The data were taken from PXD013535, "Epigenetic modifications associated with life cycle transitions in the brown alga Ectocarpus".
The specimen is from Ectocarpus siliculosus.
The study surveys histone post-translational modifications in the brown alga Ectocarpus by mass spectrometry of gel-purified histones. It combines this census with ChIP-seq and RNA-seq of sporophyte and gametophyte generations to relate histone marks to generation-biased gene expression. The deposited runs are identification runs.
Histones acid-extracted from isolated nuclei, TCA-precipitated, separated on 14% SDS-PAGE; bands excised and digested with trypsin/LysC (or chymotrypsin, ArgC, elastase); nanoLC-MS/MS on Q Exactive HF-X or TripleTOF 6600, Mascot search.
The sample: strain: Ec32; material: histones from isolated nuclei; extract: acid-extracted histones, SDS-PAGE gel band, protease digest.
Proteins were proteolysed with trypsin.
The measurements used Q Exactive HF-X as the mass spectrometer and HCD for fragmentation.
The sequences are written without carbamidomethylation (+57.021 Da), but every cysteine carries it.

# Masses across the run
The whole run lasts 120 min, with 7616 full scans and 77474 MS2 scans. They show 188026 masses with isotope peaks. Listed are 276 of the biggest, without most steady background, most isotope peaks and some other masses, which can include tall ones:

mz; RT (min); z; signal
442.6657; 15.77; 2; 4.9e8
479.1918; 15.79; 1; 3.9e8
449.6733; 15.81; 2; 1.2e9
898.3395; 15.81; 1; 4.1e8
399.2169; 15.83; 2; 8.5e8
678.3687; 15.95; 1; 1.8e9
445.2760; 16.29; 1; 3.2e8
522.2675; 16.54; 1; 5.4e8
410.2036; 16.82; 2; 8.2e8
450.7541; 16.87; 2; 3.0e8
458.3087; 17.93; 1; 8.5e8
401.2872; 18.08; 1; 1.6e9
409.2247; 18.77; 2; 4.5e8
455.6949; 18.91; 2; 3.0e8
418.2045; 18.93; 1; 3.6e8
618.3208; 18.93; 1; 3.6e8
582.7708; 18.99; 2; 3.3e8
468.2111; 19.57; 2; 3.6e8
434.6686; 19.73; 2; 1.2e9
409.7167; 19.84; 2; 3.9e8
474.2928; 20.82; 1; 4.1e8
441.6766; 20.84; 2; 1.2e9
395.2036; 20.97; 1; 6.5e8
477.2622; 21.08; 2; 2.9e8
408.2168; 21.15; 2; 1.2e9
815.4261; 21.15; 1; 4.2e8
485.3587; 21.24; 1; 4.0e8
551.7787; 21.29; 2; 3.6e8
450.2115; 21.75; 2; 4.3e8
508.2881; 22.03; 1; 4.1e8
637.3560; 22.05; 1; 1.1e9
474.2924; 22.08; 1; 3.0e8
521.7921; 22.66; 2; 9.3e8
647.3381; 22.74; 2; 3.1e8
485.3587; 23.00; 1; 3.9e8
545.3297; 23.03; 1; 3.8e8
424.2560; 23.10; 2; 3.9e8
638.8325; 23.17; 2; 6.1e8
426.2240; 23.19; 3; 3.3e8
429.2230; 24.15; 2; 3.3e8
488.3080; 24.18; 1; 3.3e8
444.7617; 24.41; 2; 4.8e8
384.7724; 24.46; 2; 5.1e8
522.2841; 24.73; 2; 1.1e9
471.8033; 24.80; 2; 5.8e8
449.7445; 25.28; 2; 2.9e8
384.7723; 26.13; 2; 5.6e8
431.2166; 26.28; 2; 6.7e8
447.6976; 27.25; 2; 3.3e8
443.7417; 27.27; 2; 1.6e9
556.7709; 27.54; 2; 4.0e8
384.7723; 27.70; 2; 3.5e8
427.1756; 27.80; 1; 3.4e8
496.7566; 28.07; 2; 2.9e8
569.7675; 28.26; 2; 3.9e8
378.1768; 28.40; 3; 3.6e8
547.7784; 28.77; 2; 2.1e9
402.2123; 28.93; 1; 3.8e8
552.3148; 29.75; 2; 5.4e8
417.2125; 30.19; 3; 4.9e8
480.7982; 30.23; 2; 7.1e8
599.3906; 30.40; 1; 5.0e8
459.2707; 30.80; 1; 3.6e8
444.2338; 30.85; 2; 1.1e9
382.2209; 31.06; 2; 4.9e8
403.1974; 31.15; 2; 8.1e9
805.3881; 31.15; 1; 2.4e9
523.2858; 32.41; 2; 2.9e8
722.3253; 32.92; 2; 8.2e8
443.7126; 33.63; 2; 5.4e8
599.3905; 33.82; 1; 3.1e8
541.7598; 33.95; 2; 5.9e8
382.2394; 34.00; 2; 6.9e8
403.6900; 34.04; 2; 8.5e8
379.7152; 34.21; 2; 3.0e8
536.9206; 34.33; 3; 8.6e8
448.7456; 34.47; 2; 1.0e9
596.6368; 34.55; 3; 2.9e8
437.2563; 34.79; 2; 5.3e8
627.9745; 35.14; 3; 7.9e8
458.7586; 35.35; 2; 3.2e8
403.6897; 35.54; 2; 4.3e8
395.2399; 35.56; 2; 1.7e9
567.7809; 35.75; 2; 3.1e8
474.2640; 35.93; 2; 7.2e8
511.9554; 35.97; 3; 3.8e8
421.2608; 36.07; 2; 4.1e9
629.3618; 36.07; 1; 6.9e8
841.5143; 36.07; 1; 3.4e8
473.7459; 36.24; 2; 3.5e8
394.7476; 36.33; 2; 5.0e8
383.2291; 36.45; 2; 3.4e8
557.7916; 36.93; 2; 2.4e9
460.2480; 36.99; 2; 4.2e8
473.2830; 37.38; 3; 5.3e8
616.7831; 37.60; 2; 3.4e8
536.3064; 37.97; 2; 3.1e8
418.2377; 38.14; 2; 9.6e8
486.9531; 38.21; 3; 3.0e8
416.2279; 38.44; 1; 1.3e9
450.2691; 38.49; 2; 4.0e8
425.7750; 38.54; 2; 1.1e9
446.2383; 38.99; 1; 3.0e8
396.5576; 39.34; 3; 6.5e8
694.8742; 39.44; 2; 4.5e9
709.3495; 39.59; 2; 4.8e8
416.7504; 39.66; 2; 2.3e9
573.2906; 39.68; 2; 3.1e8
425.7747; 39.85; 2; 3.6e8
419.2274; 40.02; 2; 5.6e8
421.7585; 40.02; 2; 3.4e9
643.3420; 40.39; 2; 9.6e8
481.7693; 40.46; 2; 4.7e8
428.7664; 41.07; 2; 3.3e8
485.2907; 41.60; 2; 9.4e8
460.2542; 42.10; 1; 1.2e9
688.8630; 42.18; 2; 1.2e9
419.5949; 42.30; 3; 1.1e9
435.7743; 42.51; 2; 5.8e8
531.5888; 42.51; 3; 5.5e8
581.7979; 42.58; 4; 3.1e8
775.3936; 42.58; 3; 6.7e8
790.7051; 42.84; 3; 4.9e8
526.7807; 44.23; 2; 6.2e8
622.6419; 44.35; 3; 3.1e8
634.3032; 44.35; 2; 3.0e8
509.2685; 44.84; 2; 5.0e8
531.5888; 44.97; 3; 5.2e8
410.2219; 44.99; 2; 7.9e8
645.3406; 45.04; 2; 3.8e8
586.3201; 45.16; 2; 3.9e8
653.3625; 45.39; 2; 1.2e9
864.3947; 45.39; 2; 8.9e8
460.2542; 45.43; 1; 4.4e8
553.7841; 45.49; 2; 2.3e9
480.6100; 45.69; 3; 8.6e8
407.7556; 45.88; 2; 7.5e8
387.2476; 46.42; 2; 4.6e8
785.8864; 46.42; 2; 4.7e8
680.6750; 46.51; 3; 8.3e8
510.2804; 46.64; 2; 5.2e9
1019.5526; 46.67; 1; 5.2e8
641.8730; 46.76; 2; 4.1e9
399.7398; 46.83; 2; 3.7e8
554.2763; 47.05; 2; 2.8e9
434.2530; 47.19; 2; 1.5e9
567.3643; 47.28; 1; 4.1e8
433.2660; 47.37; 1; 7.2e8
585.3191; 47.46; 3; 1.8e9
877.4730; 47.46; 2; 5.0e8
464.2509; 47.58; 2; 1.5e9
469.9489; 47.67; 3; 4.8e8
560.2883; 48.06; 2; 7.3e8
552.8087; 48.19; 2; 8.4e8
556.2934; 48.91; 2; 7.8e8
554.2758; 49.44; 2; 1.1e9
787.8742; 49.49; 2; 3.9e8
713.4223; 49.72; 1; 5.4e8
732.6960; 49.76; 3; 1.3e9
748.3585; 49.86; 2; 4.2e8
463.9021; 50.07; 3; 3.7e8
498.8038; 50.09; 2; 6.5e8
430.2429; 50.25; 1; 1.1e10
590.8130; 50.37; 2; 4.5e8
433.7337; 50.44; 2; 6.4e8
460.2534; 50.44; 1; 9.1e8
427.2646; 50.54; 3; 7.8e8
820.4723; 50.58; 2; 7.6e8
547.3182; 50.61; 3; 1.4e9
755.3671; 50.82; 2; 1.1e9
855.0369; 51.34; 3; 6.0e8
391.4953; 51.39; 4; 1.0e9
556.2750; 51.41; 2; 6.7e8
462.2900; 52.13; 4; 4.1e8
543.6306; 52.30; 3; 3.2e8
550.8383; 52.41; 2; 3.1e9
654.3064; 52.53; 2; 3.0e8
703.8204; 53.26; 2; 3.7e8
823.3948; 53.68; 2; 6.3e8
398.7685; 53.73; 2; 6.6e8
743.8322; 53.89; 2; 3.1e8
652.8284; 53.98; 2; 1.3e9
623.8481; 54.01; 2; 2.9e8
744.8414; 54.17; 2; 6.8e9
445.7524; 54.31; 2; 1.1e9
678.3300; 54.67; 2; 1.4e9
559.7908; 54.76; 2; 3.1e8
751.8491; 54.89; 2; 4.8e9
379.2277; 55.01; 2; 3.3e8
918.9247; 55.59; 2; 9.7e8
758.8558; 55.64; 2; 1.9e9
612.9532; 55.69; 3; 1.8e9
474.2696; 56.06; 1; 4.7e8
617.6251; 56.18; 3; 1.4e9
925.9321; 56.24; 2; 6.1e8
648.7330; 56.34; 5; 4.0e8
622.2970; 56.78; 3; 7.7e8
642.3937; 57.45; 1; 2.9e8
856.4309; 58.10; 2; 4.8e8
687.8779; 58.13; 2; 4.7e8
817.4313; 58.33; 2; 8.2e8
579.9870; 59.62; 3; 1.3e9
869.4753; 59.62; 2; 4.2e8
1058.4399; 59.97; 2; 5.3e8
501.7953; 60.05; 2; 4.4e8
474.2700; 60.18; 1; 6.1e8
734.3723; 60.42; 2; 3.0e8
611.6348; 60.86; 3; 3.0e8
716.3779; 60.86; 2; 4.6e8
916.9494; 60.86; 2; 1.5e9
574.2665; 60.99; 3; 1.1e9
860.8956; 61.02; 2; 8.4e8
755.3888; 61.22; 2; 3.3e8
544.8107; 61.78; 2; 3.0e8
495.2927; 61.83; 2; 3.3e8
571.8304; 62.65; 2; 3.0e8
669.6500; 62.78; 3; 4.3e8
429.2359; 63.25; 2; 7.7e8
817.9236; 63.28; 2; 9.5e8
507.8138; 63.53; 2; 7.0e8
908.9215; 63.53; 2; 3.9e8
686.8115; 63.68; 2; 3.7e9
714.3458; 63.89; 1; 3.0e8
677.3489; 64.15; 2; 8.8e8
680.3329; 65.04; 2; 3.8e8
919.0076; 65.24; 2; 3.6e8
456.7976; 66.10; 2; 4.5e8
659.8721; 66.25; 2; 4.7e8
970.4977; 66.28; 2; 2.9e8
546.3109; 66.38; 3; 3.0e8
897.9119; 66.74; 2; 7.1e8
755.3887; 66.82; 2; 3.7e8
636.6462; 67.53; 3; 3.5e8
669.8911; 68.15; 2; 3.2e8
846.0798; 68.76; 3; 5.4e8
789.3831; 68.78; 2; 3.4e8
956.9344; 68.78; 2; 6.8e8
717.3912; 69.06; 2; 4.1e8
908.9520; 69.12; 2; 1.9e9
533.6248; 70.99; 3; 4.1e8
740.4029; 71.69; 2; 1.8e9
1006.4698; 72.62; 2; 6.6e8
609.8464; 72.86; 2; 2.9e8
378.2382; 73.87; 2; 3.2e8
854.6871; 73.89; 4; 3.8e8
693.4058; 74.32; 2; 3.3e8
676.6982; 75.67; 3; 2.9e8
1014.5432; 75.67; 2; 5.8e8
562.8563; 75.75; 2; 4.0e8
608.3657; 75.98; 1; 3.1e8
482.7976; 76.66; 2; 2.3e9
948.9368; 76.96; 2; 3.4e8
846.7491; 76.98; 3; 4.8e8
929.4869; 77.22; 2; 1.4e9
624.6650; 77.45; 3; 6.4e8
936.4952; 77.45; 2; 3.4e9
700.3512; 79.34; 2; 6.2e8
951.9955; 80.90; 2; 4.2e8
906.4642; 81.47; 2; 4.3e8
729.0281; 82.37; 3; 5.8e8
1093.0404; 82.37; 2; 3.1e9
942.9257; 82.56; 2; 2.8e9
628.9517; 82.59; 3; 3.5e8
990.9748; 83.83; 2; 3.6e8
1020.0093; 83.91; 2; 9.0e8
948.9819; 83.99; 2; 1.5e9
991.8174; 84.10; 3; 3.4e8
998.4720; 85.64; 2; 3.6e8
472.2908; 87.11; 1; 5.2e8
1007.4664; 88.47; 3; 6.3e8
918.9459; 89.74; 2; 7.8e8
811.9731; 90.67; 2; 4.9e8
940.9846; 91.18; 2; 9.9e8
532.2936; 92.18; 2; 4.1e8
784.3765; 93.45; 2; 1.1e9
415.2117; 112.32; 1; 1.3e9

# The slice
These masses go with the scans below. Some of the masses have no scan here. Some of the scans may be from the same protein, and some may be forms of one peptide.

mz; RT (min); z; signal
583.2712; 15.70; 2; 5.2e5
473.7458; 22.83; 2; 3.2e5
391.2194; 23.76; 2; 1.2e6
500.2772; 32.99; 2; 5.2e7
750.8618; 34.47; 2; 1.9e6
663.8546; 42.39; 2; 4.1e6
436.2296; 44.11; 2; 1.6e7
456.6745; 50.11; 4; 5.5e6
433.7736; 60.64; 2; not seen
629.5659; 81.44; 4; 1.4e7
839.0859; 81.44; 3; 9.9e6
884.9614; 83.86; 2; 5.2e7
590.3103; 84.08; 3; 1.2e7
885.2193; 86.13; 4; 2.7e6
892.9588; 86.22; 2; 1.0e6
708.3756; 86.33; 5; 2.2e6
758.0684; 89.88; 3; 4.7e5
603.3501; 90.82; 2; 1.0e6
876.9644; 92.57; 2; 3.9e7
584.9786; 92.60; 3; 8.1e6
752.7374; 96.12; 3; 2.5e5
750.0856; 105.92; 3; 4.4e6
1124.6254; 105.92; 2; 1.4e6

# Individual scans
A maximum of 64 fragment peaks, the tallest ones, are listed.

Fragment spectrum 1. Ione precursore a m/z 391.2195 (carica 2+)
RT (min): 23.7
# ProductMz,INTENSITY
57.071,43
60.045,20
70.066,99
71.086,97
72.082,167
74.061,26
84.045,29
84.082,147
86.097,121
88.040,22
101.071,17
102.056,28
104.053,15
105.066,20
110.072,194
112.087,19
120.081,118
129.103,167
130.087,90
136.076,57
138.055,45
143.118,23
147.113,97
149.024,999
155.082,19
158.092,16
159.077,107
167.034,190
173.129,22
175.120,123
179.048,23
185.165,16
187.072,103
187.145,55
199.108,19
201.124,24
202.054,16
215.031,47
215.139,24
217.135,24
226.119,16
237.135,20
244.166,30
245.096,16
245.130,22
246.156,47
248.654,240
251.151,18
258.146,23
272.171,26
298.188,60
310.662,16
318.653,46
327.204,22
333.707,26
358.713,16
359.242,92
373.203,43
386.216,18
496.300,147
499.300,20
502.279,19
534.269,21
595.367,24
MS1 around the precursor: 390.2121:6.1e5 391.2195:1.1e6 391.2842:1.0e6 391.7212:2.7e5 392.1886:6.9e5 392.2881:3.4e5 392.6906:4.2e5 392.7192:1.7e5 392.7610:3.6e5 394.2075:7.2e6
Top hit: DAVHLAR [0.99]
Protein: Histidinol dehydrogenase (HDH, D7G2B6)
Matched peaks: 175.120 -> y1+ +R, 246.156 -> y2+ +A, 359.242 -> y3+ +L, 496.300 -> y4+ +H, 248.654 -> y4++, 595.367 -> y5+ +V, 298.188 -> y5++, 333.707 -> y6++ +A, 187.072 -> b2+ +DA, 158.092 -> y1-NH3+, 88.040 -> a1+, 159.077 -> a2+, 258.146 -> a3+, 72.082 -> immonium V, 86.097 -> immonium L/I, 110.072 -> immonium H, 112.087 -> immonium R-NH3

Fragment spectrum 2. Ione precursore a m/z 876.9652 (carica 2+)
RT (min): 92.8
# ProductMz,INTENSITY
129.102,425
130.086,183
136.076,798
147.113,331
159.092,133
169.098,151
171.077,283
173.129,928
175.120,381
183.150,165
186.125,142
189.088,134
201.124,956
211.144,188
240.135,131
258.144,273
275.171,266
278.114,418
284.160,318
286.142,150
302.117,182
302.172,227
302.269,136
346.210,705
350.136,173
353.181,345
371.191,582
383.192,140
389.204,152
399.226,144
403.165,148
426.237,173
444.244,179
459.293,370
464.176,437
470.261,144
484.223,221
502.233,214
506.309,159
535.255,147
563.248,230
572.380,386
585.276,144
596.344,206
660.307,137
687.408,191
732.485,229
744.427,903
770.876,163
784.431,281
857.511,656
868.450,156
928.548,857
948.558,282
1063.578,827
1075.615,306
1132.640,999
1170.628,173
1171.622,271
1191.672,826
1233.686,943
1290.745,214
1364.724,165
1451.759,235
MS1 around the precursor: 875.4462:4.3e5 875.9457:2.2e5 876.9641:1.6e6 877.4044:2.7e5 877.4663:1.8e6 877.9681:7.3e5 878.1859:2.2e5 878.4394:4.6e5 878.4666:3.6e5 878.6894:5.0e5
Top hit: SLTSMTGFALGDLLAQK [0.99]
Protein: Uncharacterized protein (Esi_0073_0139, D7G6E5)
Matched peaks: 147.113 -> y1+ +K, 275.171 -> y2+ +Q, 346.210 -> y3+ +A, 459.293 -> y4+ +L, 572.380 -> y5+ +L, 687.408 -> y6+ +D, 744.427 -> y7+ +G, 857.511 -> y8+ +L, 928.548 -> y9+ +A, 1075.615 -> y10+ +F, 1132.640 -> y11+ +G, 1233.686 -> y12+ +T, 1364.724 -> y13+ +M, 1451.759 -> y14+ +S, 201.124 -> b2+ +SL, 302.172 -> b3+ +T, 389.204 -> b4+ +S, 129.102 -> y1-H2O+, 130.086 -> y1-NH3+, 258.144 -> y2-NH3+, 284.160 -> b3-H2O+, 371.191 -> b4-H2O+, 502.233 -> b5-H2O+, 660.307 -> b7-H2O+, 173.129 -> a2+, 868.450 -> prec-NH3++, 171.077 -> internal TS-H2O, 189.088 -> internal TS, 286.142 -> internal LGD, 399.226 -> internal LGDL

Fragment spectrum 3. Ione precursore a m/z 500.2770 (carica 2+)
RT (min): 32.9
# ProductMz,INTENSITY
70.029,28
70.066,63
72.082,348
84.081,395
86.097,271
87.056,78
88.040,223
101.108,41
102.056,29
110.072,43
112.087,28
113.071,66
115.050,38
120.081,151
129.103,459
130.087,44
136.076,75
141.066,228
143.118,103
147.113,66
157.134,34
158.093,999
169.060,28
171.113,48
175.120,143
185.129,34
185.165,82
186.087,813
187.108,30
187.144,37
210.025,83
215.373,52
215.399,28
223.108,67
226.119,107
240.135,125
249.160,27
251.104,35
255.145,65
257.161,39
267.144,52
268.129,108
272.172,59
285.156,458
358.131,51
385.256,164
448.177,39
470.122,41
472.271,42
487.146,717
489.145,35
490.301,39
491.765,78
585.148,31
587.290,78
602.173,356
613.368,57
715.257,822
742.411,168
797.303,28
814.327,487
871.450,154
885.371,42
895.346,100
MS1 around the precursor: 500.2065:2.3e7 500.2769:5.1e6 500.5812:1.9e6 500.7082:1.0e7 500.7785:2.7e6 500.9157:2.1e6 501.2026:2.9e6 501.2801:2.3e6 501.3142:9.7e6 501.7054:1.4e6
Top hit: KEEIDLPR [0.99]
Protein: Uncharacterized protein (Esi_0073_0139, D7G6E5)
Matched peaks: 175.120 -> y1+ +R, 272.172 -> y2+ +P, 385.256 -> y3+ +L, 613.368 -> y5+ +ID, 742.411 -> y6+ +E, 871.450 -> y7+ +E, 158.093 -> y1-NH3+, 255.145 -> y2-NH3+, 240.135 -> b2-H2O+, 101.108 -> a1+, 491.765 -> prec-NH3++, 70.066 -> immonium P, 84.081 -> immonium K-NH3, 86.097 -> immonium L/I, 88.040 -> immonium D, 102.056 -> immonium E, 112.087 -> immonium R-NH3

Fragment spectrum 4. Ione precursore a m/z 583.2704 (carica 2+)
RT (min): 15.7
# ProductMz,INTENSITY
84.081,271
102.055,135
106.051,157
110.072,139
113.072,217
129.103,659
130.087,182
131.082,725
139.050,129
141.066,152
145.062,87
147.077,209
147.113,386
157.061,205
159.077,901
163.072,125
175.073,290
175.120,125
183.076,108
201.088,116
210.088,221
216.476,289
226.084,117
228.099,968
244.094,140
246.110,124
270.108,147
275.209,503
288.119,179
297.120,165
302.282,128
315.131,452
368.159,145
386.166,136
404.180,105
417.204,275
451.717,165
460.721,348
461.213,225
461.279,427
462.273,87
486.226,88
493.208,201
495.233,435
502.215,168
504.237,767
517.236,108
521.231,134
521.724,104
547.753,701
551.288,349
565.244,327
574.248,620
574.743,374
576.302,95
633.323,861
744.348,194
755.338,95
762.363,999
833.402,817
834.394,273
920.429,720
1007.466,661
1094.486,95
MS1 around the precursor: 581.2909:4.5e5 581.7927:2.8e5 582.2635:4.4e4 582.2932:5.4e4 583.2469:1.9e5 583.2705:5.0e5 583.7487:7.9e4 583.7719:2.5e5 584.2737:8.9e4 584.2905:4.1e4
Top hit: ASSSAEGDGEKK [0.99]
Protein: Uncharacterized protein (Esi_0073_0139, D7G6E5)
Matched peaks: 147.113 -> y1+ +K, 275.209 -> y2+ +K, 576.302 -> y5+ +DGE, 633.323 -> y6+ +G, 762.363 -> y7+ +E, 833.402 -> y8+ +A, 417.204 -> y8++, 920.429 -> y9+ +S, 460.721 -> y9++, 1007.466 -> y10+ +S, 504.237 -> y10++, 547.753 -> y11++ +S, 159.077 -> b2+ +AS, 246.110 -> b3+ +S, 404.180 -> b5+ +SA, 129.103 -> y1-H2O+, 130.087 -> y1-NH3+, 744.348 -> y7-H2O+, 451.717 -> y9-H2O++, 495.233 -> y10-H2O++, 141.066 -> b2-H2O+, 228.099 -> b3-H2O+, 315.131 -> b4-H2O+, 386.166 -> b5-H2O+, 131.082 -> a2+, 147.077 -> internal SS-CO, 157.061 -> internal SS-H2O, 175.073 -> internal SS, 183.076 -> internal AE-H2O, 201.088 -> internal AE, 270.108 -> internal SAE-H2O, 288.119 -> internal SAE, 84.081 -> immonium K-NH3, 102.055 -> immonium E

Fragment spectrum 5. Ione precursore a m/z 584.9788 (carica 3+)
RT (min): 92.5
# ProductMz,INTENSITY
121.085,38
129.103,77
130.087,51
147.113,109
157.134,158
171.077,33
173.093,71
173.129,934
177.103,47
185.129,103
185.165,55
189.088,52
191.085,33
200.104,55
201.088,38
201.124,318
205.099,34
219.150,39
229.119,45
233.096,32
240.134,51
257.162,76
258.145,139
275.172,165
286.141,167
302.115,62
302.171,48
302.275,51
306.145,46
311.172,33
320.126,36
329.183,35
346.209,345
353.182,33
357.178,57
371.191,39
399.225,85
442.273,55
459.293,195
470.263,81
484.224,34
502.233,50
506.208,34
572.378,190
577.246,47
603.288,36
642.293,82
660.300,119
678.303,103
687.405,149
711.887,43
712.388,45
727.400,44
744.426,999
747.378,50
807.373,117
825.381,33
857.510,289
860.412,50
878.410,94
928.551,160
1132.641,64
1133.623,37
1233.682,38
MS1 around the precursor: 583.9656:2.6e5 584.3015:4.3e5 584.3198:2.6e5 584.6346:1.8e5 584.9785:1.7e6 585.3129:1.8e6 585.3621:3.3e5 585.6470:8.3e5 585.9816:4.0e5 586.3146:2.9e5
The same neutral mass as scan 2, at another charge and at about the same time. Recurring here: scan 2's y4+, y5+, y6+, y7+, y8+, y9+, y11+ and y12+.
Top hit: SLTSMTGFALGDLLAQK [0.99]
Protein: Uncharacterized protein (Esi_0073_0139, D7G6E5)
Matched peaks: 147.113 -> y1+ +K, 275.172 -> y2+ +Q, 346.209 -> y3+ +A, 459.293 -> y4+ +L, 572.378 -> y5+ +L, 687.405 -> y6+ +D, 744.426 -> y7+ +G, 857.510 -> y8+ +L, 928.551 -> y9+ +A, 1132.641 -> y11+ +GF, 1233.682 -> y12+ +T, 201.124 -> b2+ +SL, 302.171 -> b3+ +T, 825.381 -> b8+, 129.103 -> y1-H2O+, 130.087 -> y1-NH3+, 257.162 -> y2-H2O+, 258.145 -> y2-NH3+, 329.183 -> y3-NH3+, 727.400 -> y7-NH3+, 371.191 -> b4-H2O+, 502.233 -> b5-H2O+, 660.300 -> b7-H2O+, 807.373 -> b8-H2O+, 878.410 -> b9-H2O+, 173.129 -> a2+, 157.134 -> internal AL-CO, 171.077 -> internal TS-H2O, 177.103 -> internal GF-CO, 185.129 -> internal AL, 189.088 -> internal TS, 200.104 -> internal AQ, 205.099 -> internal GF, 229.119 -> internal DL, 233.096 -> internal MT, 286.141 -> internal LGD, 302.115 -> internal TSM-H2O, 306.145 -> internal TGF, 320.126 -> internal TSM, 357.178 -> internal ALGD, 399.225 -> internal LGDL

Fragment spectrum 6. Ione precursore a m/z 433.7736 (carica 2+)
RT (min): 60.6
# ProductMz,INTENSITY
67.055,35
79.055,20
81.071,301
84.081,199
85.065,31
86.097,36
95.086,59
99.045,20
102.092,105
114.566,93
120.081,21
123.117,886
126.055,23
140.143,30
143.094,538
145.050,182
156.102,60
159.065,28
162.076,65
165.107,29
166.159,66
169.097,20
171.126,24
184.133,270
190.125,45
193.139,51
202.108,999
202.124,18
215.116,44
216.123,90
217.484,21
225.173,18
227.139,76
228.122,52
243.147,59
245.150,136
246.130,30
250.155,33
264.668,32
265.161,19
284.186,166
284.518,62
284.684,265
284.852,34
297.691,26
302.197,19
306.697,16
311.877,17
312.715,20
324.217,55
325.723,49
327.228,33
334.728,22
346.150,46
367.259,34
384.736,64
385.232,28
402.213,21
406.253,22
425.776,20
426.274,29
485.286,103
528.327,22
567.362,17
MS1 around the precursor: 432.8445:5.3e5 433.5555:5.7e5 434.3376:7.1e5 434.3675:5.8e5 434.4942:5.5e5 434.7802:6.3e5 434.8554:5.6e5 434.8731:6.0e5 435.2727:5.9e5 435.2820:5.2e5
Top hit: no confident match

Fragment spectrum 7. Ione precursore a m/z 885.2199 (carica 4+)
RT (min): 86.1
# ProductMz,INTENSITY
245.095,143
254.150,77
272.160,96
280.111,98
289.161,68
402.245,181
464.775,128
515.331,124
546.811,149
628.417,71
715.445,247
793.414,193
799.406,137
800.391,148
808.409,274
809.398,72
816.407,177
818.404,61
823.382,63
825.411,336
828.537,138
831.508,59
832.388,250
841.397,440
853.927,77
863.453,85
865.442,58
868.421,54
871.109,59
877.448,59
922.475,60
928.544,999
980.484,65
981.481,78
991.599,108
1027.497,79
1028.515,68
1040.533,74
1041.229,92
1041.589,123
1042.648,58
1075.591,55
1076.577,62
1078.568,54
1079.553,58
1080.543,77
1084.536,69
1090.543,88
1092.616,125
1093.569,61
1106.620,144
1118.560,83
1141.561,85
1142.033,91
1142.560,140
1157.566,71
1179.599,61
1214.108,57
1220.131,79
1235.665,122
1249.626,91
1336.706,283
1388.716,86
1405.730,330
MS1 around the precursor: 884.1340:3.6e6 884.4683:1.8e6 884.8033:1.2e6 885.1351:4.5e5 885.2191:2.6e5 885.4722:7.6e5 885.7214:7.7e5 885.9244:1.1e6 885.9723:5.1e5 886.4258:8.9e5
Top hit: LASFGALIHGSSGHFFYNFLDSKIPGTAALTVAK [0.60]
Protein: Uncharacterized protein (Esi_0073_0139, D7G6E5), if the peptide is right
Matched peaks: 831.508 -> y9+, 928.544 -> y10+ +P, 464.775 -> y10++, 922.475 -> y26+++, 1040.533 -> y30+++, 1118.560 -> y32+++ +SF, 272.160 -> b3+ +LAS, 1027.497 -> b19++, 1141.561 -> b21++ +LD, 1093.569 -> y20-NH3++, 254.150 -> b3-H2O+

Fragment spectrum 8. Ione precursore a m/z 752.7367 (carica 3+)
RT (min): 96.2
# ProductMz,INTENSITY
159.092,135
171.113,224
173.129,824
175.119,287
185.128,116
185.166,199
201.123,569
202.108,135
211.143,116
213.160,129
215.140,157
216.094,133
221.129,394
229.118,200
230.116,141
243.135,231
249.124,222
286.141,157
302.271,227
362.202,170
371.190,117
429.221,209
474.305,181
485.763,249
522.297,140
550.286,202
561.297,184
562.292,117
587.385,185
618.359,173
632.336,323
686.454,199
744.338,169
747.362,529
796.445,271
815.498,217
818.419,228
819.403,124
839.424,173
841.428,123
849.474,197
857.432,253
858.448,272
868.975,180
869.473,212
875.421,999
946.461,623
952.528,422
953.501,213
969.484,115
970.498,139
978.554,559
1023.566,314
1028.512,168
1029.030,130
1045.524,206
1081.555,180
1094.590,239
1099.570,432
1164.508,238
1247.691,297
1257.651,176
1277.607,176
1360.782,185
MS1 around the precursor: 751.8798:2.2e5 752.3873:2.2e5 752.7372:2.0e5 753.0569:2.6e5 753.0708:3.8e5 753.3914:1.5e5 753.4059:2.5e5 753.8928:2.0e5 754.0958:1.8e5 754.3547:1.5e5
Relative to scan 2, this peptide measures about 503.27 Da heavier. Recurring here: scan 2's b2+. Shifted by that mass: that scan's y3+ to 849.474 (y7+ here), y7+ to 1247.691 (y11+ here), y8+ to 1360.782 (y12+ here).
Top hit: SLTSMTGFALGDLLAQKFIDK [0.90]
Protein: Uncharacterized protein (Esi_0073_0139, D7G6E5)
Matched peaks: 522.297 -> y4+, 849.474 -> y7+ +AQK, 1247.691 -> y11+, 1360.782 -> y12+ +L, 868.975 -> y16++, 201.123 -> b2+ +SL, 371.190 -> b4-H2O+, 173.129 -> a2+, 869.473 -> y16++ iso1

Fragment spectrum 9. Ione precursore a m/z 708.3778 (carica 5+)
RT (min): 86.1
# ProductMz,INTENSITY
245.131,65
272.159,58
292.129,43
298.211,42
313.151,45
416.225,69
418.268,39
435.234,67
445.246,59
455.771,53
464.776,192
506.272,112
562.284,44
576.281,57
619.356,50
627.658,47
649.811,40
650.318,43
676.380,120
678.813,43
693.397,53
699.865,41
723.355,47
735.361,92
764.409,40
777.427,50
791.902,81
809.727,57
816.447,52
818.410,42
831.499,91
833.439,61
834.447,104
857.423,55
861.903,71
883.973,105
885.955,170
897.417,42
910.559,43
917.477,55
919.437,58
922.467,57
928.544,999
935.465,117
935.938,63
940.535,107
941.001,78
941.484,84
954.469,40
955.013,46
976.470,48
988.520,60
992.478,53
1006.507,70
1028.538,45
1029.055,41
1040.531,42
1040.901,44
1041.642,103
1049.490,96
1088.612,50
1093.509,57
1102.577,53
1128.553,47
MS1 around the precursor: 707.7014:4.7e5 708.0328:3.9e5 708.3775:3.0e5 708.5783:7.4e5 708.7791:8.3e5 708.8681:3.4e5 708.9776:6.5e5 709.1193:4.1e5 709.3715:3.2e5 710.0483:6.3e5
Top hit: LASFGALIHGSSGHFFYNFLDSKIPGTAALTVAK [0.60]
Protein: Uncharacterized protein (Esi_0073_0139, D7G6E5), if the peptide is right
Matched peaks: 418.268 -> y4+, 831.499 -> y9+, 928.544 -> y10+ +P, 464.776 -> y10++, 1041.642 -> y11+ +I, 955.013 -> y18++, 922.467 -> y26+++, 1040.531 -> y30+++, 272.159 -> b3+ +LAS, 455.771 -> y10-H2O++, 292.129 -> internal SFG, 298.211 -> internal ALI

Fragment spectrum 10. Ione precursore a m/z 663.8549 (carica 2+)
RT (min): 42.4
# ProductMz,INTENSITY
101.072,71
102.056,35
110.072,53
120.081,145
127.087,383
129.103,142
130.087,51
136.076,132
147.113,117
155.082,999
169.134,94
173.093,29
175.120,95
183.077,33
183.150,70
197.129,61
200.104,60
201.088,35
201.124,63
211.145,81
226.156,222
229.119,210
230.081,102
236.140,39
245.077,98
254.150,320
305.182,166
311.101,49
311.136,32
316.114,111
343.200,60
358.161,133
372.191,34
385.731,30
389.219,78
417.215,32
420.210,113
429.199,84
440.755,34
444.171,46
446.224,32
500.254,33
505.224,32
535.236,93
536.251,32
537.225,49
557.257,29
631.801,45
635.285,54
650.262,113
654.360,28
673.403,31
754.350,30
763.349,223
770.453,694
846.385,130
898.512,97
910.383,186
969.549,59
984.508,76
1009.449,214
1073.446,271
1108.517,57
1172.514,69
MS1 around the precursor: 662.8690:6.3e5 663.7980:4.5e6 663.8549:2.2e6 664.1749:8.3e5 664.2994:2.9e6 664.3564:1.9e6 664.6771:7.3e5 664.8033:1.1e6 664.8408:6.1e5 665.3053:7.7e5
Top hit: IDEAQPSQALVR [0.99]
Protein: Histidinol dehydrogenase (HDH, D7G2B6)
Matched peaks: 175.120 -> y1+ +R, 673.403 -> y6+, 770.453 -> y7+ +P, 385.731 -> y7++, 898.512 -> y8+ +Q, 969.549 -> y9+ +A, 229.119 -> b2+ +ID, 358.161 -> b3+ +E, 429.199 -> b4+ +A, 557.257 -> b5+ +Q, 440.755 -> y8-H2O++, 201.124 -> a2+, 316.114 -> internal DEA, 444.171 -> internal DEAQ, 101.072 -> immonium Q, 102.056 -> immonium E
Likely also present: GPVYM[Oxidation]LDDDGTK, 2+, precursor 663.80. Ions: 147.113 -> y1+, 155.082 -> b2+, 254.150 -> b3+, 305.182 -> y3+, 417.215 -> b4+, 420.210 -> y4+, 535.236 -> y5+, 650.262 -> y6+, 763.349 -> y7+, 910.383 -> y8+, 1073.446 -> y9+, 1172.514 -> y10+

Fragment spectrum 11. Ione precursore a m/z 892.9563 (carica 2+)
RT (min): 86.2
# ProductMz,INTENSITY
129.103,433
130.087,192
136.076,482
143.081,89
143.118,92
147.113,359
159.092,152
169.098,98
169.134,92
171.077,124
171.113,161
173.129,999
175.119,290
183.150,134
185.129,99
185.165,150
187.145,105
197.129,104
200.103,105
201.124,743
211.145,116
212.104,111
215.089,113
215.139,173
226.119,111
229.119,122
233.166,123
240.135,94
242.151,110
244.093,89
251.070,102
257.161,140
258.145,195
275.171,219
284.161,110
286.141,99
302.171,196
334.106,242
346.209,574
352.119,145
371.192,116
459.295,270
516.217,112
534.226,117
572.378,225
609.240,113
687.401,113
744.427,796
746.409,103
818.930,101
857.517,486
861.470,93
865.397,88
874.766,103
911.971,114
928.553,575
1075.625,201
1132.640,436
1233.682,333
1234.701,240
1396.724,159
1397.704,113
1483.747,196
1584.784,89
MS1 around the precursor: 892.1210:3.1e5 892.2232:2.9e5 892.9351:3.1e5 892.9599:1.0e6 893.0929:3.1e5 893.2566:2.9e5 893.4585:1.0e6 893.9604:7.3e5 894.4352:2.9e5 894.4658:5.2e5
Against scan 2, the neutral mass is about 31.98 Da heavier. Shared peaks include scan 2's y5+, y6+, y7+, y8+, y9+, y10+, y11+ and y12+. Shifted by that mass: scan 2's y13+ to 1396.724, y14+ to 1483.747.
Top hit: SLTSM[Dioxidation]TGFALGDLLAQK [0.90]
Protein: Uncharacterized protein (Esi_0073_0139, D7G6E5)
Matched peaks: 147.113 -> y1+ +K, 275.171 -> y2+ +Q, 346.209 -> y3+ +A, 459.295 -> y4+ +L, 572.378 -> y5+ +L, 687.401 -> y6+ +D, 744.427 -> y7+ +G, 857.517 -> y8+ +L, 928.553 -> y9+ +A, 1075.625 -> y10+ +F, 1132.640 -> y11+ +G, 1233.682 -> y12+ +T, 1396.724 -> y13+ +M[Dioxidation], 1483.747 -> y14+ +S, 1584.784 -> y15+ +T, 201.124 -> b2+ +SL, 302.171 -> b3+ +T, 129.103 -> y1-H2O+, 130.087 -> y1-NH3+, 257.161 -> y2-H2O+, 258.145 -> y2-NH3+, 284.161 -> b3-H2O+, 371.192 -> b4-H2O+, 534.226 -> b5-H2O+, 173.129 -> a2+, 143.118 -> internal LG-CO, 171.113 -> internal LG, 185.129 -> internal AL, 187.145 -> internal LT-CO, 197.129 -> internal LT-H2O, 200.103 -> internal AQ, 215.139 -> internal LT, 229.119 -> internal DL, 242.151 -> internal ALG, 251.070 -> internal SM[Dioxidation], 286.141 -> internal LGD, 334.106 -> internal TSM[Dioxidation]-H2O, 352.119 -> internal TSM[Dioxidation]

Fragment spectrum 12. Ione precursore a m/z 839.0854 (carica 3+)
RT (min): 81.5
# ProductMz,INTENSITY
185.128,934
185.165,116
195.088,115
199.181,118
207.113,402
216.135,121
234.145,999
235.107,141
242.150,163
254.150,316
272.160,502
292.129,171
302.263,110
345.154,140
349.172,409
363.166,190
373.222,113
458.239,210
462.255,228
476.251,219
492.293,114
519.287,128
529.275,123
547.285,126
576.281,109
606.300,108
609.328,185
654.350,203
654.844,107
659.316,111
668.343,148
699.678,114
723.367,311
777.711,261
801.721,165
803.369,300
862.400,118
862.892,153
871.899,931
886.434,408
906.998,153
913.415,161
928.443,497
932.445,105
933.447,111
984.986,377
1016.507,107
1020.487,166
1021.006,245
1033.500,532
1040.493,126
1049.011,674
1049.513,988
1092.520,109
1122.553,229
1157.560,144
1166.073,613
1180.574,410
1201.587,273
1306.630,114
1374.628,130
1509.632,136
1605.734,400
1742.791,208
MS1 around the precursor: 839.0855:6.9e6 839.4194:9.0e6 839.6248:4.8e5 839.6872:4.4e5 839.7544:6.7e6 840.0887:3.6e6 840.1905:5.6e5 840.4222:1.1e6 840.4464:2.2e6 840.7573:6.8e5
Top hit: LASFGALIHGSSGHFFYNFLDSK [0.99]
Protein: Uncharacterized protein (Esi_0073_0139, D7G6E5)
Matched peaks: 234.145 -> y2+ +SK, 349.172 -> y3+ +D, 462.255 -> y4+ +L, 609.328 -> y5+ +F, 723.367 -> y6+ +N, 886.434 -> y7+ +Y, 1033.500 -> y8+ +F, 1180.574 -> y9+ +F, 659.316 -> y10++ +H, 1605.734 -> y14+, 803.369 -> y14++, 1742.791 -> y15+ +H, 871.899 -> y15++, 928.443 -> y16++ +I, 984.986 -> y17++ +L, 1049.011 -> y19++ +GA, 1122.553 -> y20++ +F, 1166.073 -> y21++ +S, 777.711 -> y21+++, 1201.587 -> y22++ +A, 185.128 -> b2+ +LA, 272.160 -> b3+ +S, 476.251 -> b5+ +FG, 547.285 -> b6+ +A, 668.343 -> b14++, 216.135 -> y2-H2O+, 862.892 -> y15-H2O++, 1040.493 -> y19-NH3++, 1157.560 -> y21-NH3++, 254.150 -> b3-H2O+, 458.239 -> b5-H2O+, 529.275 -> b6-H2O+, 195.088 -> internal HG, 207.113 -> internal SF-CO, 235.107 -> internal SF, 242.150 -> internal GAL, 292.129 -> internal SFG, 363.166 -> internal ASFG, 1049.513 -> y19++ iso1

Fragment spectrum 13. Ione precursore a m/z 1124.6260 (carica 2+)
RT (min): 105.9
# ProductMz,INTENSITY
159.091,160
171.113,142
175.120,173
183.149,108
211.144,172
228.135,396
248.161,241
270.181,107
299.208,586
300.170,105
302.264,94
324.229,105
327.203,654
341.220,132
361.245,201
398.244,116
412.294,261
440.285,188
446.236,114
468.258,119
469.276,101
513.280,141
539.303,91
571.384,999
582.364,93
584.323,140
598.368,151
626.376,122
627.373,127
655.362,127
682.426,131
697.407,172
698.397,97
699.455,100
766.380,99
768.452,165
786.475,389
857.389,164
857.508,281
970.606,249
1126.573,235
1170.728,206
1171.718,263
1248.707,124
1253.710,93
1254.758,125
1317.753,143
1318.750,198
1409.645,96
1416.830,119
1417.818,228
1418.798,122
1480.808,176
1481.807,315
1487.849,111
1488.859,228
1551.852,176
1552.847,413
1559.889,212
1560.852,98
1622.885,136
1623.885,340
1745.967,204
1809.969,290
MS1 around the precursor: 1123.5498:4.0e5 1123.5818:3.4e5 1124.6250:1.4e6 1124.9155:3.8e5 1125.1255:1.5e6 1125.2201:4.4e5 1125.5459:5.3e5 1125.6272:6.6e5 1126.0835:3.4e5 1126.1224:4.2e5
Top hit: GLGVIWAAYM[Oxidation]SLLASQPLLTK [0.99]
Protein: Uncharacterized protein (Esi_0073_0139, D7G6E5)
Matched peaks: 248.161 -> y2+ +TK, 361.245 -> y3+ +L, 571.384 -> y5+ +PL, 786.475 -> y7+ +SQ, 857.508 -> y8+ +A, 970.606 -> y9+ +L, 1170.728 -> y11+ +SL, 1317.753 -> y12+ +M[Oxidation], 1480.808 -> y13+ +Y, 1551.852 -> y14+ +A, 1622.885 -> y15+ +A, 171.113 -> b2+ +GL, 228.135 -> b3+ +G, 327.203 -> b4+ +V, 440.285 -> b5+ +I, 626.376 -> b6+ +W, 697.407 -> b7+ +A, 768.452 -> b8+ +A, 682.426 -> y6-NH3+, 1487.849 -> y14-CH4SO+, 299.208 -> a4+, 412.294 -> a5+, 183.149 -> internal PL-CO, 211.144 -> internal PL, 270.181 -> internal LGV, 300.170 -> internal IW, 324.229 -> internal PLL, 159.091 -> immonium W, 1318.750 -> y12+ iso1, 1481.807 -> y13+ iso1

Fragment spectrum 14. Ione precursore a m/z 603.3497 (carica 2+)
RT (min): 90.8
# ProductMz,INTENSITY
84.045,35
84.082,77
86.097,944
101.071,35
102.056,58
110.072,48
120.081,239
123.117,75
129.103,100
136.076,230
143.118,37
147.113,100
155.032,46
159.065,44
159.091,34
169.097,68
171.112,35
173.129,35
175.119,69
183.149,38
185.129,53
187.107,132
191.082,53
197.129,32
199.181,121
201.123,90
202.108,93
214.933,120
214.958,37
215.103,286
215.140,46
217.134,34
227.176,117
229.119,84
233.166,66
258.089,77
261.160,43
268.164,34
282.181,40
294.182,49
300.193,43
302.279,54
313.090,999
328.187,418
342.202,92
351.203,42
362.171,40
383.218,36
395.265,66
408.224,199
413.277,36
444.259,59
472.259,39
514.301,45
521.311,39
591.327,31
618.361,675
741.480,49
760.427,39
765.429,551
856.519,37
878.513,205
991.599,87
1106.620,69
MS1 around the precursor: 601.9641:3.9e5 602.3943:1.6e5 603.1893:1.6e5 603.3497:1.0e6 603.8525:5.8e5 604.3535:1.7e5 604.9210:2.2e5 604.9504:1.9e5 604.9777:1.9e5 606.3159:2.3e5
Top hit: VDLLFPIGGFK [0.99]
Protein: PsbP C-terminal domain-containing protein (Esi_0056_0058, D8LPY6)
Matched peaks: 147.113 -> y1+ +K, 294.182 -> y2+ +F, 351.203 -> y3+ +G, 408.224 -> y4+ +G, 521.311 -> y5+ +I, 261.160 -> y5++, 618.361 -> y6+ +P, 765.429 -> y7+ +F, 383.218 -> y7++, 878.513 -> y8+ +L, 991.599 -> y9+ +L, 1106.620 -> y10+ +D, 215.103 -> b2+ +VD, 328.187 -> b3+ +L, 129.103 -> y1-H2O+, 187.107 -> a2+, 300.193 -> a3+, 143.118 -> internal IG-CO, 171.112 -> internal IG, 199.181 -> internal LL-CO, 201.123 -> internal DL-CO, 227.176 -> internal LL, 229.119 -> internal DL, 268.164 -> internal PIG, 342.202 -> internal DLL, 472.259 -> internal PIGGF, 84.082 -> immonium K-NH3, 86.097 -> immonium L/I, 120.081 -> immonium F

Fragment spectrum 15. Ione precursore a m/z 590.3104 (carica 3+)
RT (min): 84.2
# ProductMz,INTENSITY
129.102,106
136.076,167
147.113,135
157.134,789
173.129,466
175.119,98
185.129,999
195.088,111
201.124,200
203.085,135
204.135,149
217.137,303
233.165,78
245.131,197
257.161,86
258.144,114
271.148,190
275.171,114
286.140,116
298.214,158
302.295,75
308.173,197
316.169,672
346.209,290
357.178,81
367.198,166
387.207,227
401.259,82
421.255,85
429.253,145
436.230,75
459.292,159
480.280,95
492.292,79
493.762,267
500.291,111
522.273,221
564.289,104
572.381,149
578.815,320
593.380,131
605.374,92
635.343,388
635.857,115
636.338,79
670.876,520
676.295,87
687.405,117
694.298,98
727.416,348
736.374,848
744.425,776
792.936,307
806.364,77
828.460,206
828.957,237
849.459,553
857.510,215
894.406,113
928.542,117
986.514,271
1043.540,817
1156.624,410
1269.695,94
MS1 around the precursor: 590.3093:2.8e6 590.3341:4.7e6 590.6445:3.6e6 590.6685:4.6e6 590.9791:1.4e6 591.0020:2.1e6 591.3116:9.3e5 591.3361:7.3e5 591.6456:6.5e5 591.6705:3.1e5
Compared with scan 2, the neutral mass is about 15.99 Da heavier. Shared peaks include that scan's y2+, y3+, y4+, y5+, y6+, y7+, y8+ and y9+.
Top hit: SLTSM[Oxidation]TGFALGDLLAQK [0.99]
Protein: Uncharacterized protein (Esi_0073_0139, D7G6E5)
Matched peaks: 147.113 -> y1+ +K, 275.171 -> y2+ +Q, 346.209 -> y3+ +A, 459.292 -> y4+ +L, 572.381 -> y5+ +L, 687.405 -> y6+ +D, 744.425 -> y7+ +G, 857.510 -> y8+ +L, 928.542 -> y9+ +A, 201.124 -> b2+ +SL, 129.102 -> y1-H2O+, 257.161 -> y2-H2O+, 258.144 -> y2-NH3+, 676.295 -> b7-H2O+, 894.406 -> b9-H2O+, 173.129 -> a2+, 286.140 -> internal LGD, 298.214 -> internal LLA, 357.178 -> internal ALGD
Likely also present: IAMLAILGHITAQNFR, 3+, precursor 590.33. Ions: 175.119 -> y1+, 185.129 -> b2+, 316.169 -> b3+, 429.253 -> b4+, 436.230 -> y3+, 500.291 -> b5+, 564.289 -> y4+, 736.374 -> y6+, 849.459 -> y7+, 986.514 -> y8+, 1043.540 -> y9+, 1156.624 -> y10+

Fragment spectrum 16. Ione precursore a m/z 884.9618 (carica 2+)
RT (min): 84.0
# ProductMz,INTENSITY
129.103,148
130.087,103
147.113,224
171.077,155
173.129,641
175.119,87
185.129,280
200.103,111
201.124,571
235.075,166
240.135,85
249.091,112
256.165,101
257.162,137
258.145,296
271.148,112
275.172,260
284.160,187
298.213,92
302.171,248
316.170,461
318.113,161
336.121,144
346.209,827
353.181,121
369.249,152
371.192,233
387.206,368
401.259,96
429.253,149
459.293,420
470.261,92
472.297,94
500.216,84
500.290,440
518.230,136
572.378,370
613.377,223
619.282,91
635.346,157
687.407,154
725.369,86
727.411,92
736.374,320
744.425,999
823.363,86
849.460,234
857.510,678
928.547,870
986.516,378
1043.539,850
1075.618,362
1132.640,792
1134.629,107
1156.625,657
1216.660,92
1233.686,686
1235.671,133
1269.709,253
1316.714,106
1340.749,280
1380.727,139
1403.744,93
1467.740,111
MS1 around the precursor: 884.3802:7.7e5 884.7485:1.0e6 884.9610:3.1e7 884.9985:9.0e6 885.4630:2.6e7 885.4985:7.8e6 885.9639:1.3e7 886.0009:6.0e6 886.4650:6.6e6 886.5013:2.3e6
The same neutral mass as scan 15, in a different charge state and at about the same time. Recurring here: scan 15's y2+, y3+, y4+, y5+, y6+, y7+, y8+ and y9+.
Top hit: SLTSM[Oxidation]TGFALGDLLAQK [0.99]
Protein: Uncharacterized protein (Esi_0073_0139, D7G6E5)
Matched peaks: 147.113 -> y1+ +K, 275.172 -> y2+ +Q, 346.209 -> y3+ +A, 459.293 -> y4+ +L, 572.378 -> y5+ +L, 687.407 -> y6+ +D, 744.425 -> y7+ +G, 857.510 -> y8+ +L, 928.547 -> y9+ +A, 1075.618 -> y10+ +F, 1132.640 -> y11+ +G, 1233.686 -> y12+ +T, 1380.727 -> y13+ +M[Oxidation], 201.124 -> b2+ +SL, 302.171 -> b3+ +T, 129.103 -> y1-H2O+, 130.087 -> y1-NH3+, 257.162 -> y2-H2O+, 258.145 -> y2-NH3+, 1216.660 -> y12-NH3+, 725.369 -> y14-H2O++, 284.160 -> b3-H2O+, 371.192 -> b4-H2O+, 518.230 -> b5-H2O+, 619.282 -> b6-H2O+, 823.363 -> b8-H2O+, 173.129 -> a2+, 185.129 -> internal AL, 200.103 -> internal AQ, 235.075 -> internal SM[Oxidation], 249.091 -> internal M[Oxidation]T, 298.213 -> internal LLA, 318.113 -> internal TSM[Oxidation]-H2O, 336.121 -> internal TSM[Oxidation]

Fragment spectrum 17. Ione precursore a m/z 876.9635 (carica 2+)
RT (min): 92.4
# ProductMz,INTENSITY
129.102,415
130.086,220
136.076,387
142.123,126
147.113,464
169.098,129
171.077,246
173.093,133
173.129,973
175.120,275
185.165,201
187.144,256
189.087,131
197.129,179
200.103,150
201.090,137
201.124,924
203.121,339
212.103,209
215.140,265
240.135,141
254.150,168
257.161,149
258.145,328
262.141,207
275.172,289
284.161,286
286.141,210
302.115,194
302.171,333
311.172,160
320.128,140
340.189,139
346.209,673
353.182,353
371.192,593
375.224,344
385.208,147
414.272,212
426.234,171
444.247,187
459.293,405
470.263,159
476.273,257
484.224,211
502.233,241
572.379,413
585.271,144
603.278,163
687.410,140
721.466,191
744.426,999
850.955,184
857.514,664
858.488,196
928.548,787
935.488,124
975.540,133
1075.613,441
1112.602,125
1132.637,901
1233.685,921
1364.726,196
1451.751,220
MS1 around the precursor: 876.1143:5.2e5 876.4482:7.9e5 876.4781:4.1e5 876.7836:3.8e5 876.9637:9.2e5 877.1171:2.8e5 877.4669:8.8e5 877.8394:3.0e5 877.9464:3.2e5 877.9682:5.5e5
The same neutral mass as scan 5, in a different charge state and at about the same time. The peaks in common include scan 5's y4+, y5+, y6+, y7+, y8+, y9+, y11+ and y12+.
Top hit: SLTSMTGFALGDLLAQK [0.99]
Protein: Uncharacterized protein (Esi_0073_0139, D7G6E5)
Matched peaks: 147.113 -> y1+ +K, 275.172 -> y2+ +Q, 346.209 -> y3+ +A, 459.293 -> y4+ +L, 572.379 -> y5+ +L, 687.410 -> y6+ +D, 744.426 -> y7+ +G, 857.514 -> y8+ +L, 928.548 -> y9+ +A, 1075.613 -> y10+ +F, 1132.637 -> y11+ +G, 1233.685 -> y12+ +T, 1364.726 -> y13+ +M, 1451.751 -> y14+ +S, 201.124 -> b2+ +SL, 302.171 -> b3+ +T, 129.102 -> y1-H2O+, 130.086 -> y1-NH3+, 257.161 -> y2-H2O+, 258.145 -> y2-NH3+, 284.161 -> b3-H2O+, 371.192 -> b4-H2O+, 502.233 -> b5-H2O+, 603.278 -> b6-H2O+, 173.129 -> a2+, 171.077 -> internal TS-H2O, 187.144 -> internal LT-CO, 189.087 -> internal TS, 197.129 -> internal LT-H2O, 200.103 -> internal AQ, 215.140 -> internal LT, 286.141 -> internal LGD, 302.115 -> internal TSM-H2O, 320.128 -> internal TSM

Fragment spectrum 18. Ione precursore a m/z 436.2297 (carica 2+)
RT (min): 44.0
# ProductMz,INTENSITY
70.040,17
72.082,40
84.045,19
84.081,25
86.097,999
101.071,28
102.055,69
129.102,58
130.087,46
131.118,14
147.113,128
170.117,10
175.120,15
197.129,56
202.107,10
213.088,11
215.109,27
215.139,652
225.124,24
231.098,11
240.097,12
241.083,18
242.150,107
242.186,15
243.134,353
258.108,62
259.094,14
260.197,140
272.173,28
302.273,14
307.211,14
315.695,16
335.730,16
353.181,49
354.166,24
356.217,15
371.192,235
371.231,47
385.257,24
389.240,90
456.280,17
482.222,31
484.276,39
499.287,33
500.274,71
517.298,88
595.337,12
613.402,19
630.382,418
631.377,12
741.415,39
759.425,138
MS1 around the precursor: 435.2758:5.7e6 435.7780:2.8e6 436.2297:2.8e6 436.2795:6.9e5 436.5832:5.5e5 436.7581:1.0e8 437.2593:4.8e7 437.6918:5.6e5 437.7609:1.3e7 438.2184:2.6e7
Against scan 3, this peptide measures about 128.09 Da lighter. The peaks in common include scan 3's y1+, y2+ and y3+.
Top hit: EEIDLPR [0.95]
Protein: Uncharacterized protein (Esi_0073_0139, D7G6E5)
Matched peaks: 175.120 -> y1+ +R, 272.173 -> y2+ +P, 385.257 -> y3+ +L, 259.094 -> b2+ +EE, 241.083 -> b2-H2O+, 354.166 -> b3-H2O+, 102.055 -> a1+, 231.098 -> a2+, 84.045 -> immonium E-H2O, 86.097 -> immonium L/I

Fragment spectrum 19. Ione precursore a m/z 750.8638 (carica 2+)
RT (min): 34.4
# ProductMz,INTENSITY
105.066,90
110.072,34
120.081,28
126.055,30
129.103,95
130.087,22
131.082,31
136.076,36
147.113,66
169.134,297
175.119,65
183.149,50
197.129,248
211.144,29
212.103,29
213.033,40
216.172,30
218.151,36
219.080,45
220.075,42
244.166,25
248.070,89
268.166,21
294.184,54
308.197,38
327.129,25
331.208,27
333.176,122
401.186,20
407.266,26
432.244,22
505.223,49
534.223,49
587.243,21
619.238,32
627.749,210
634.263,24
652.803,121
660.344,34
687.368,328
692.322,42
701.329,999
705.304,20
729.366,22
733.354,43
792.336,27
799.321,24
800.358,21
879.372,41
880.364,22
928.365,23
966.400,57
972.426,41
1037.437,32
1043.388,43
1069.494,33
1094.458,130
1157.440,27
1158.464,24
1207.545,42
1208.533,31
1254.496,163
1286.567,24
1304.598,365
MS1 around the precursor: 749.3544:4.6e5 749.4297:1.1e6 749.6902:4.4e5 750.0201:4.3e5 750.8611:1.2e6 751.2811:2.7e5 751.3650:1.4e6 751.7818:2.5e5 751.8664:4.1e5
Top hit: VPPLGASSSAEGDGEK [0.99]
Protein: Uncharacterized protein (Esi_0073_0139, D7G6E5)
Matched peaks: 147.113 -> y1+ +K, 333.176 -> y3+ +GE, 505.223 -> y5+ +GD, 634.263 -> y6+ +E, 705.304 -> y7+ +A, 792.336 -> y8+ +S, 879.372 -> y9+ +S, 966.400 -> y10+ +S, 1037.437 -> y11+ +A, 1094.458 -> y12+ +G, 1207.545 -> y13+ +L, 1304.598 -> y14+ +P, 652.803 -> y14++, 701.329 -> y15++ +P, 197.129 -> b2+ +VP, 294.184 -> b3+ +P, 407.266 -> b4+ +L, 129.103 -> y1-H2O+, 130.087 -> y1-NH3+, 692.322 -> y15-H2O++, 169.134 -> a2+, 183.149 -> internal PL-CO, 211.144 -> internal PL, 268.166 -> internal PLG, 308.197 -> internal PPL

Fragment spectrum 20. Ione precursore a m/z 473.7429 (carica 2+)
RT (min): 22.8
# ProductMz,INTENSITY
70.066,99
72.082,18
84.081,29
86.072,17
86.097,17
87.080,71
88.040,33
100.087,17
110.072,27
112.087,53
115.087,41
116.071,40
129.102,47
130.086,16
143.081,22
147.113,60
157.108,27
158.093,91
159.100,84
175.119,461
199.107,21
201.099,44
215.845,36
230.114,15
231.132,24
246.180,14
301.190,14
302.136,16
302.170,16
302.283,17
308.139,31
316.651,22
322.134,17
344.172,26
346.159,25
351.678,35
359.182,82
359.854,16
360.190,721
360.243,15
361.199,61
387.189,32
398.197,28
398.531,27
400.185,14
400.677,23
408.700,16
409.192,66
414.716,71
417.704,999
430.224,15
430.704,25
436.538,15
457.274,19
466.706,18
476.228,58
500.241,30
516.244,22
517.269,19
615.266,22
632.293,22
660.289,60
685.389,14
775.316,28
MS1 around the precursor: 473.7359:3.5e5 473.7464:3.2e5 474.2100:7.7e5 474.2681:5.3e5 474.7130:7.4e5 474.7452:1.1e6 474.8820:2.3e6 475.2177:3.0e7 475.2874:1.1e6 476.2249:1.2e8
Top hit: none found

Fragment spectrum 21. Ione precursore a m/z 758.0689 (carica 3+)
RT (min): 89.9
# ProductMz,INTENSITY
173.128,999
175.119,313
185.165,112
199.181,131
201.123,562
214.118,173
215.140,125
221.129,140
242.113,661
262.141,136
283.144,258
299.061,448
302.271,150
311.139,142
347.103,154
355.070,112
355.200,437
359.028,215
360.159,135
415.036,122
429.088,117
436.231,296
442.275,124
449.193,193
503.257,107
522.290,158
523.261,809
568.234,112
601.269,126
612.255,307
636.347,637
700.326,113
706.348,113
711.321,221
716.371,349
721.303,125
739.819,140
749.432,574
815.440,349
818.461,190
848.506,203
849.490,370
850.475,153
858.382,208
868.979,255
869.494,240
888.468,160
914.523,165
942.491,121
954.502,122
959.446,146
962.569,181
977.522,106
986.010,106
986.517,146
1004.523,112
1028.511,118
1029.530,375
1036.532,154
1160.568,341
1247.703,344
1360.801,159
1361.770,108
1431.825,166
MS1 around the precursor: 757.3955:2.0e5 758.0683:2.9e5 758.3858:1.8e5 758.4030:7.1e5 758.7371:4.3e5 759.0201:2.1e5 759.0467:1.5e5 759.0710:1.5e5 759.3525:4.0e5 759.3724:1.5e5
Compared with scan 8, the neutral mass is about 16.00 Da heavier. Shared peaks include that scan's b2+, y4+, y7+, y11+, y12+ and y16++.
Top hit: SLTSM[Oxidation]TGFALGDLLAQKFIDK [0.99]
Protein: Uncharacterized protein (Esi_0073_0139, D7G6E5)
Matched peaks: 262.141 -> y2+ +DK, 522.290 -> y4+ +FI, 849.490 -> y7+ +AQK, 962.569 -> y8+ +L, 1247.703 -> y11+ +GDL, 1360.801 -> y12+ +L, 1431.825 -> y13+ +A, 818.461 -> y15++ +GF, 868.979 -> y16++ +T, 942.491 -> y17++ +M[Oxidation], 986.010 -> y18++ +S, 1036.532 -> y19++ +T, 201.123 -> b2+ +SL, 977.522 -> y18-NH3++, 173.128 -> a2+, 986.517 -> y18++ iso1

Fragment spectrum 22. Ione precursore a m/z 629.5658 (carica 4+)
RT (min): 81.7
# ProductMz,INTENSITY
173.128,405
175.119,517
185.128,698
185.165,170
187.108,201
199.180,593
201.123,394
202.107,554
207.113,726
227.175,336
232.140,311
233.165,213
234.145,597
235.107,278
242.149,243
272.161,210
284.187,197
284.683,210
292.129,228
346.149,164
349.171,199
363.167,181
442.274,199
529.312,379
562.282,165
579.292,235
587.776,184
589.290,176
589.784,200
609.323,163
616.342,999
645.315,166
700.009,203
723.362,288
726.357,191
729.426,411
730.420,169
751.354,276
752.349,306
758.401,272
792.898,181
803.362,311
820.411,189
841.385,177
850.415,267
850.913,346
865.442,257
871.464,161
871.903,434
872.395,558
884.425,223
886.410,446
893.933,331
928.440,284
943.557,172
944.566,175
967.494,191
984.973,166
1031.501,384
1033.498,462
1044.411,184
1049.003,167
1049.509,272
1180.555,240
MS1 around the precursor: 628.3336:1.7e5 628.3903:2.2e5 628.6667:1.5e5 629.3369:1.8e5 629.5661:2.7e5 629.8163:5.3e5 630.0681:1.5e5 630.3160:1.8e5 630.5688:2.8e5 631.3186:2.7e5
Same neutral mass as scan 12, at another charge and at about the same time. Recurring here: scan 12's y6+, y8+, y9+, y14++, y15++, y16++, y17++ and y19++.
Top hit: LASFGALIHGSSGHFFYNFLDSK [0.99]
Protein: Uncharacterized protein (Esi_0073_0139, D7G6E5)
Matched peaks: 234.145 -> y2+ +SK, 349.171 -> y3+ +D, 609.323 -> y5+ +FL, 723.362 -> y6+ +N, 1033.498 -> y8+ +FY, 1180.555 -> y9+ +F, 803.362 -> y14++, 871.903 -> y15++ +H, 928.440 -> y16++ +I, 984.973 -> y17++ +L, 1049.003 -> y19++ +GA, 185.128 -> b2+ +LA, 272.161 -> b3+ +S, 242.149 -> internal GAL, 292.129 -> internal SFG, 363.167 -> internal ASFG, 1049.509 -> y19++ iso1

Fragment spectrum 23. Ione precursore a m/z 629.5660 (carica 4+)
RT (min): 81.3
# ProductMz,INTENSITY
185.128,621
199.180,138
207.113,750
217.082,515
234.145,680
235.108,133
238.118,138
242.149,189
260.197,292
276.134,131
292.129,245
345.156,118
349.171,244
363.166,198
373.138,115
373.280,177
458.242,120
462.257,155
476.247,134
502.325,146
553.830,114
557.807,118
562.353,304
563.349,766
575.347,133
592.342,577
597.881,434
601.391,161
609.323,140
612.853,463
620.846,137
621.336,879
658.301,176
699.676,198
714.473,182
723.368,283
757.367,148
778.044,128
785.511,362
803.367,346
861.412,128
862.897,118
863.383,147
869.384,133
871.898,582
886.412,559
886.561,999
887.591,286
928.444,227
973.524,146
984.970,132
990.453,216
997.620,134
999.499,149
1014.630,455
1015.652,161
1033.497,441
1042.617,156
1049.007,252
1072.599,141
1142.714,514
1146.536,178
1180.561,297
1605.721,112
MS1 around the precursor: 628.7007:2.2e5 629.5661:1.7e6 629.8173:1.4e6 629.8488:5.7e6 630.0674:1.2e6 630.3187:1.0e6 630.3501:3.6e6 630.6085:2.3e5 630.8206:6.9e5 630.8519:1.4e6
Same neutral mass as scan 12, in a different charge state and at about the same time. The peaks in common include that scan's y8+, y9+, y14+, y14++, y15++, y16++, y17++ and y19++.
Top hit: LASFGALIHGSSGHFFYNFLDSK [0.99]
Protein: Uncharacterized protein (Esi_0073_0139, D7G6E5)
Matched peaks: 234.145 -> y2+ +SK, 349.171 -> y3+ +D, 462.257 -> y4+ +L, 609.323 -> y5+ +F, 723.368 -> y6+ +N, 1033.497 -> y8+ +FY, 1180.561 -> y9+ +F, 1605.721 -> y14+, 803.367 -> y14++, 871.898 -> y15++ +H, 928.444 -> y16++ +I, 984.970 -> y17++ +L, 1049.007 -> y19++ +GA, 699.676 -> y19+++, 185.128 -> b2+ +LA, 476.247 -> b5+ +SFG, 862.897 -> y15-H2O++, 863.383 -> y15-NH3++, 458.242 -> b5-H2O+, 242.149 -> internal GAL, 276.134 -> internal FGA, 292.129 -> internal SFG, 363.166 -> internal ASFG

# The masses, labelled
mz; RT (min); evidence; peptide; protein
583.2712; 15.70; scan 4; ASSSAEGDGEKK; Uncharacterized protein (D7G6E5)
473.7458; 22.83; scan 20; unassigned; -
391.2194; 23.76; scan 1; DAVHLAR; HDH
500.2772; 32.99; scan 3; KEEIDLPR; Uncharacterized protein (D7G6E5)
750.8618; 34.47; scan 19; VPPLGASSSAEGDGEK; Uncharacterized protein (D7G6E5)
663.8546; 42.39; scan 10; IDEAQPSQALVR; HDH
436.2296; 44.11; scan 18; EEIDLPR; Uncharacterized protein (D7G6E5)
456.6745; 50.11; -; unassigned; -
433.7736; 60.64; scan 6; unassigned; -
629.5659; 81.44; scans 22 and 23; LASFGALIHGSSGHFFYNFLDSK; Uncharacterized protein (D7G6E5)
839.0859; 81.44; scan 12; LASFGALIHGSSGHFFYNFLDSK; Uncharacterized protein (D7G6E5)
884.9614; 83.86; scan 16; SLTSM[Oxidation]TGFALGDLLAQK; Uncharacterized protein (D7G6E5)
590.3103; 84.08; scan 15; SLTSM[Oxidation]TGFALGDLLAQK; Uncharacterized protein (D7G6E5)
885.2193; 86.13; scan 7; LASFGALIHGSSGHFFYNFLDSKIPGTAALTVAK (uncertain); Uncharacterized protein (D7G6E5), if the peptide is right
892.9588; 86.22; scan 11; SLTSM[Dioxidation]TGFALGDLLAQK; Uncharacterized protein (D7G6E5)
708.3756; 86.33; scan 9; LASFGALIHGSSGHFFYNFLDSKIPGTAALTVAK (uncertain); Uncharacterized protein (D7G6E5), if the peptide is right
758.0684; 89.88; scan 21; SLTSM[Oxidation]TGFALGDLLAQKFIDK; Uncharacterized protein (D7G6E5)
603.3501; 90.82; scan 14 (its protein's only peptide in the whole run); VDLLFPIGGFK; PsbP C-terminal domain-containing protein (D8LPY6) (rests on one peptide)
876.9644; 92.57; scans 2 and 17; SLTSMTGFALGDLLAQK; Uncharacterized protein (D7G6E5)
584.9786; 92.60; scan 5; SLTSMTGFALGDLLAQK; Uncharacterized protein (D7G6E5)
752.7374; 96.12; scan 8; SLTSMTGFALGDLLAQKFIDK; Uncharacterized protein (D7G6E5)
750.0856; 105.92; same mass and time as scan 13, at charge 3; GLGVIWAAYM[Oxidation]SLLASQPLLTK; Uncharacterized protein (D7G6E5)
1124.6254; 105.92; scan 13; GLGVIWAAYM[Oxidation]SLLASQPLLTK; Uncharacterized protein (D7G6E5)

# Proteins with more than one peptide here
- Scans 1 and 10: 2 peptides of Histidinol dehydrogenase (HDH, D7G2B6). These scans cover residues 392-410 of its 426 residues.
- Scans 2, 3, 4, 5, 8, 11, 12, 13, 15, 16, 17, 18, 19, 21, 22 and 23: 8 peptides of Uncharacterized protein (Esi_0073_0139, D7G6E5). These scans cover residues 103-119, 122-171 and 175-197 of its 297 residues. Scans 7 and 9 may belong here too.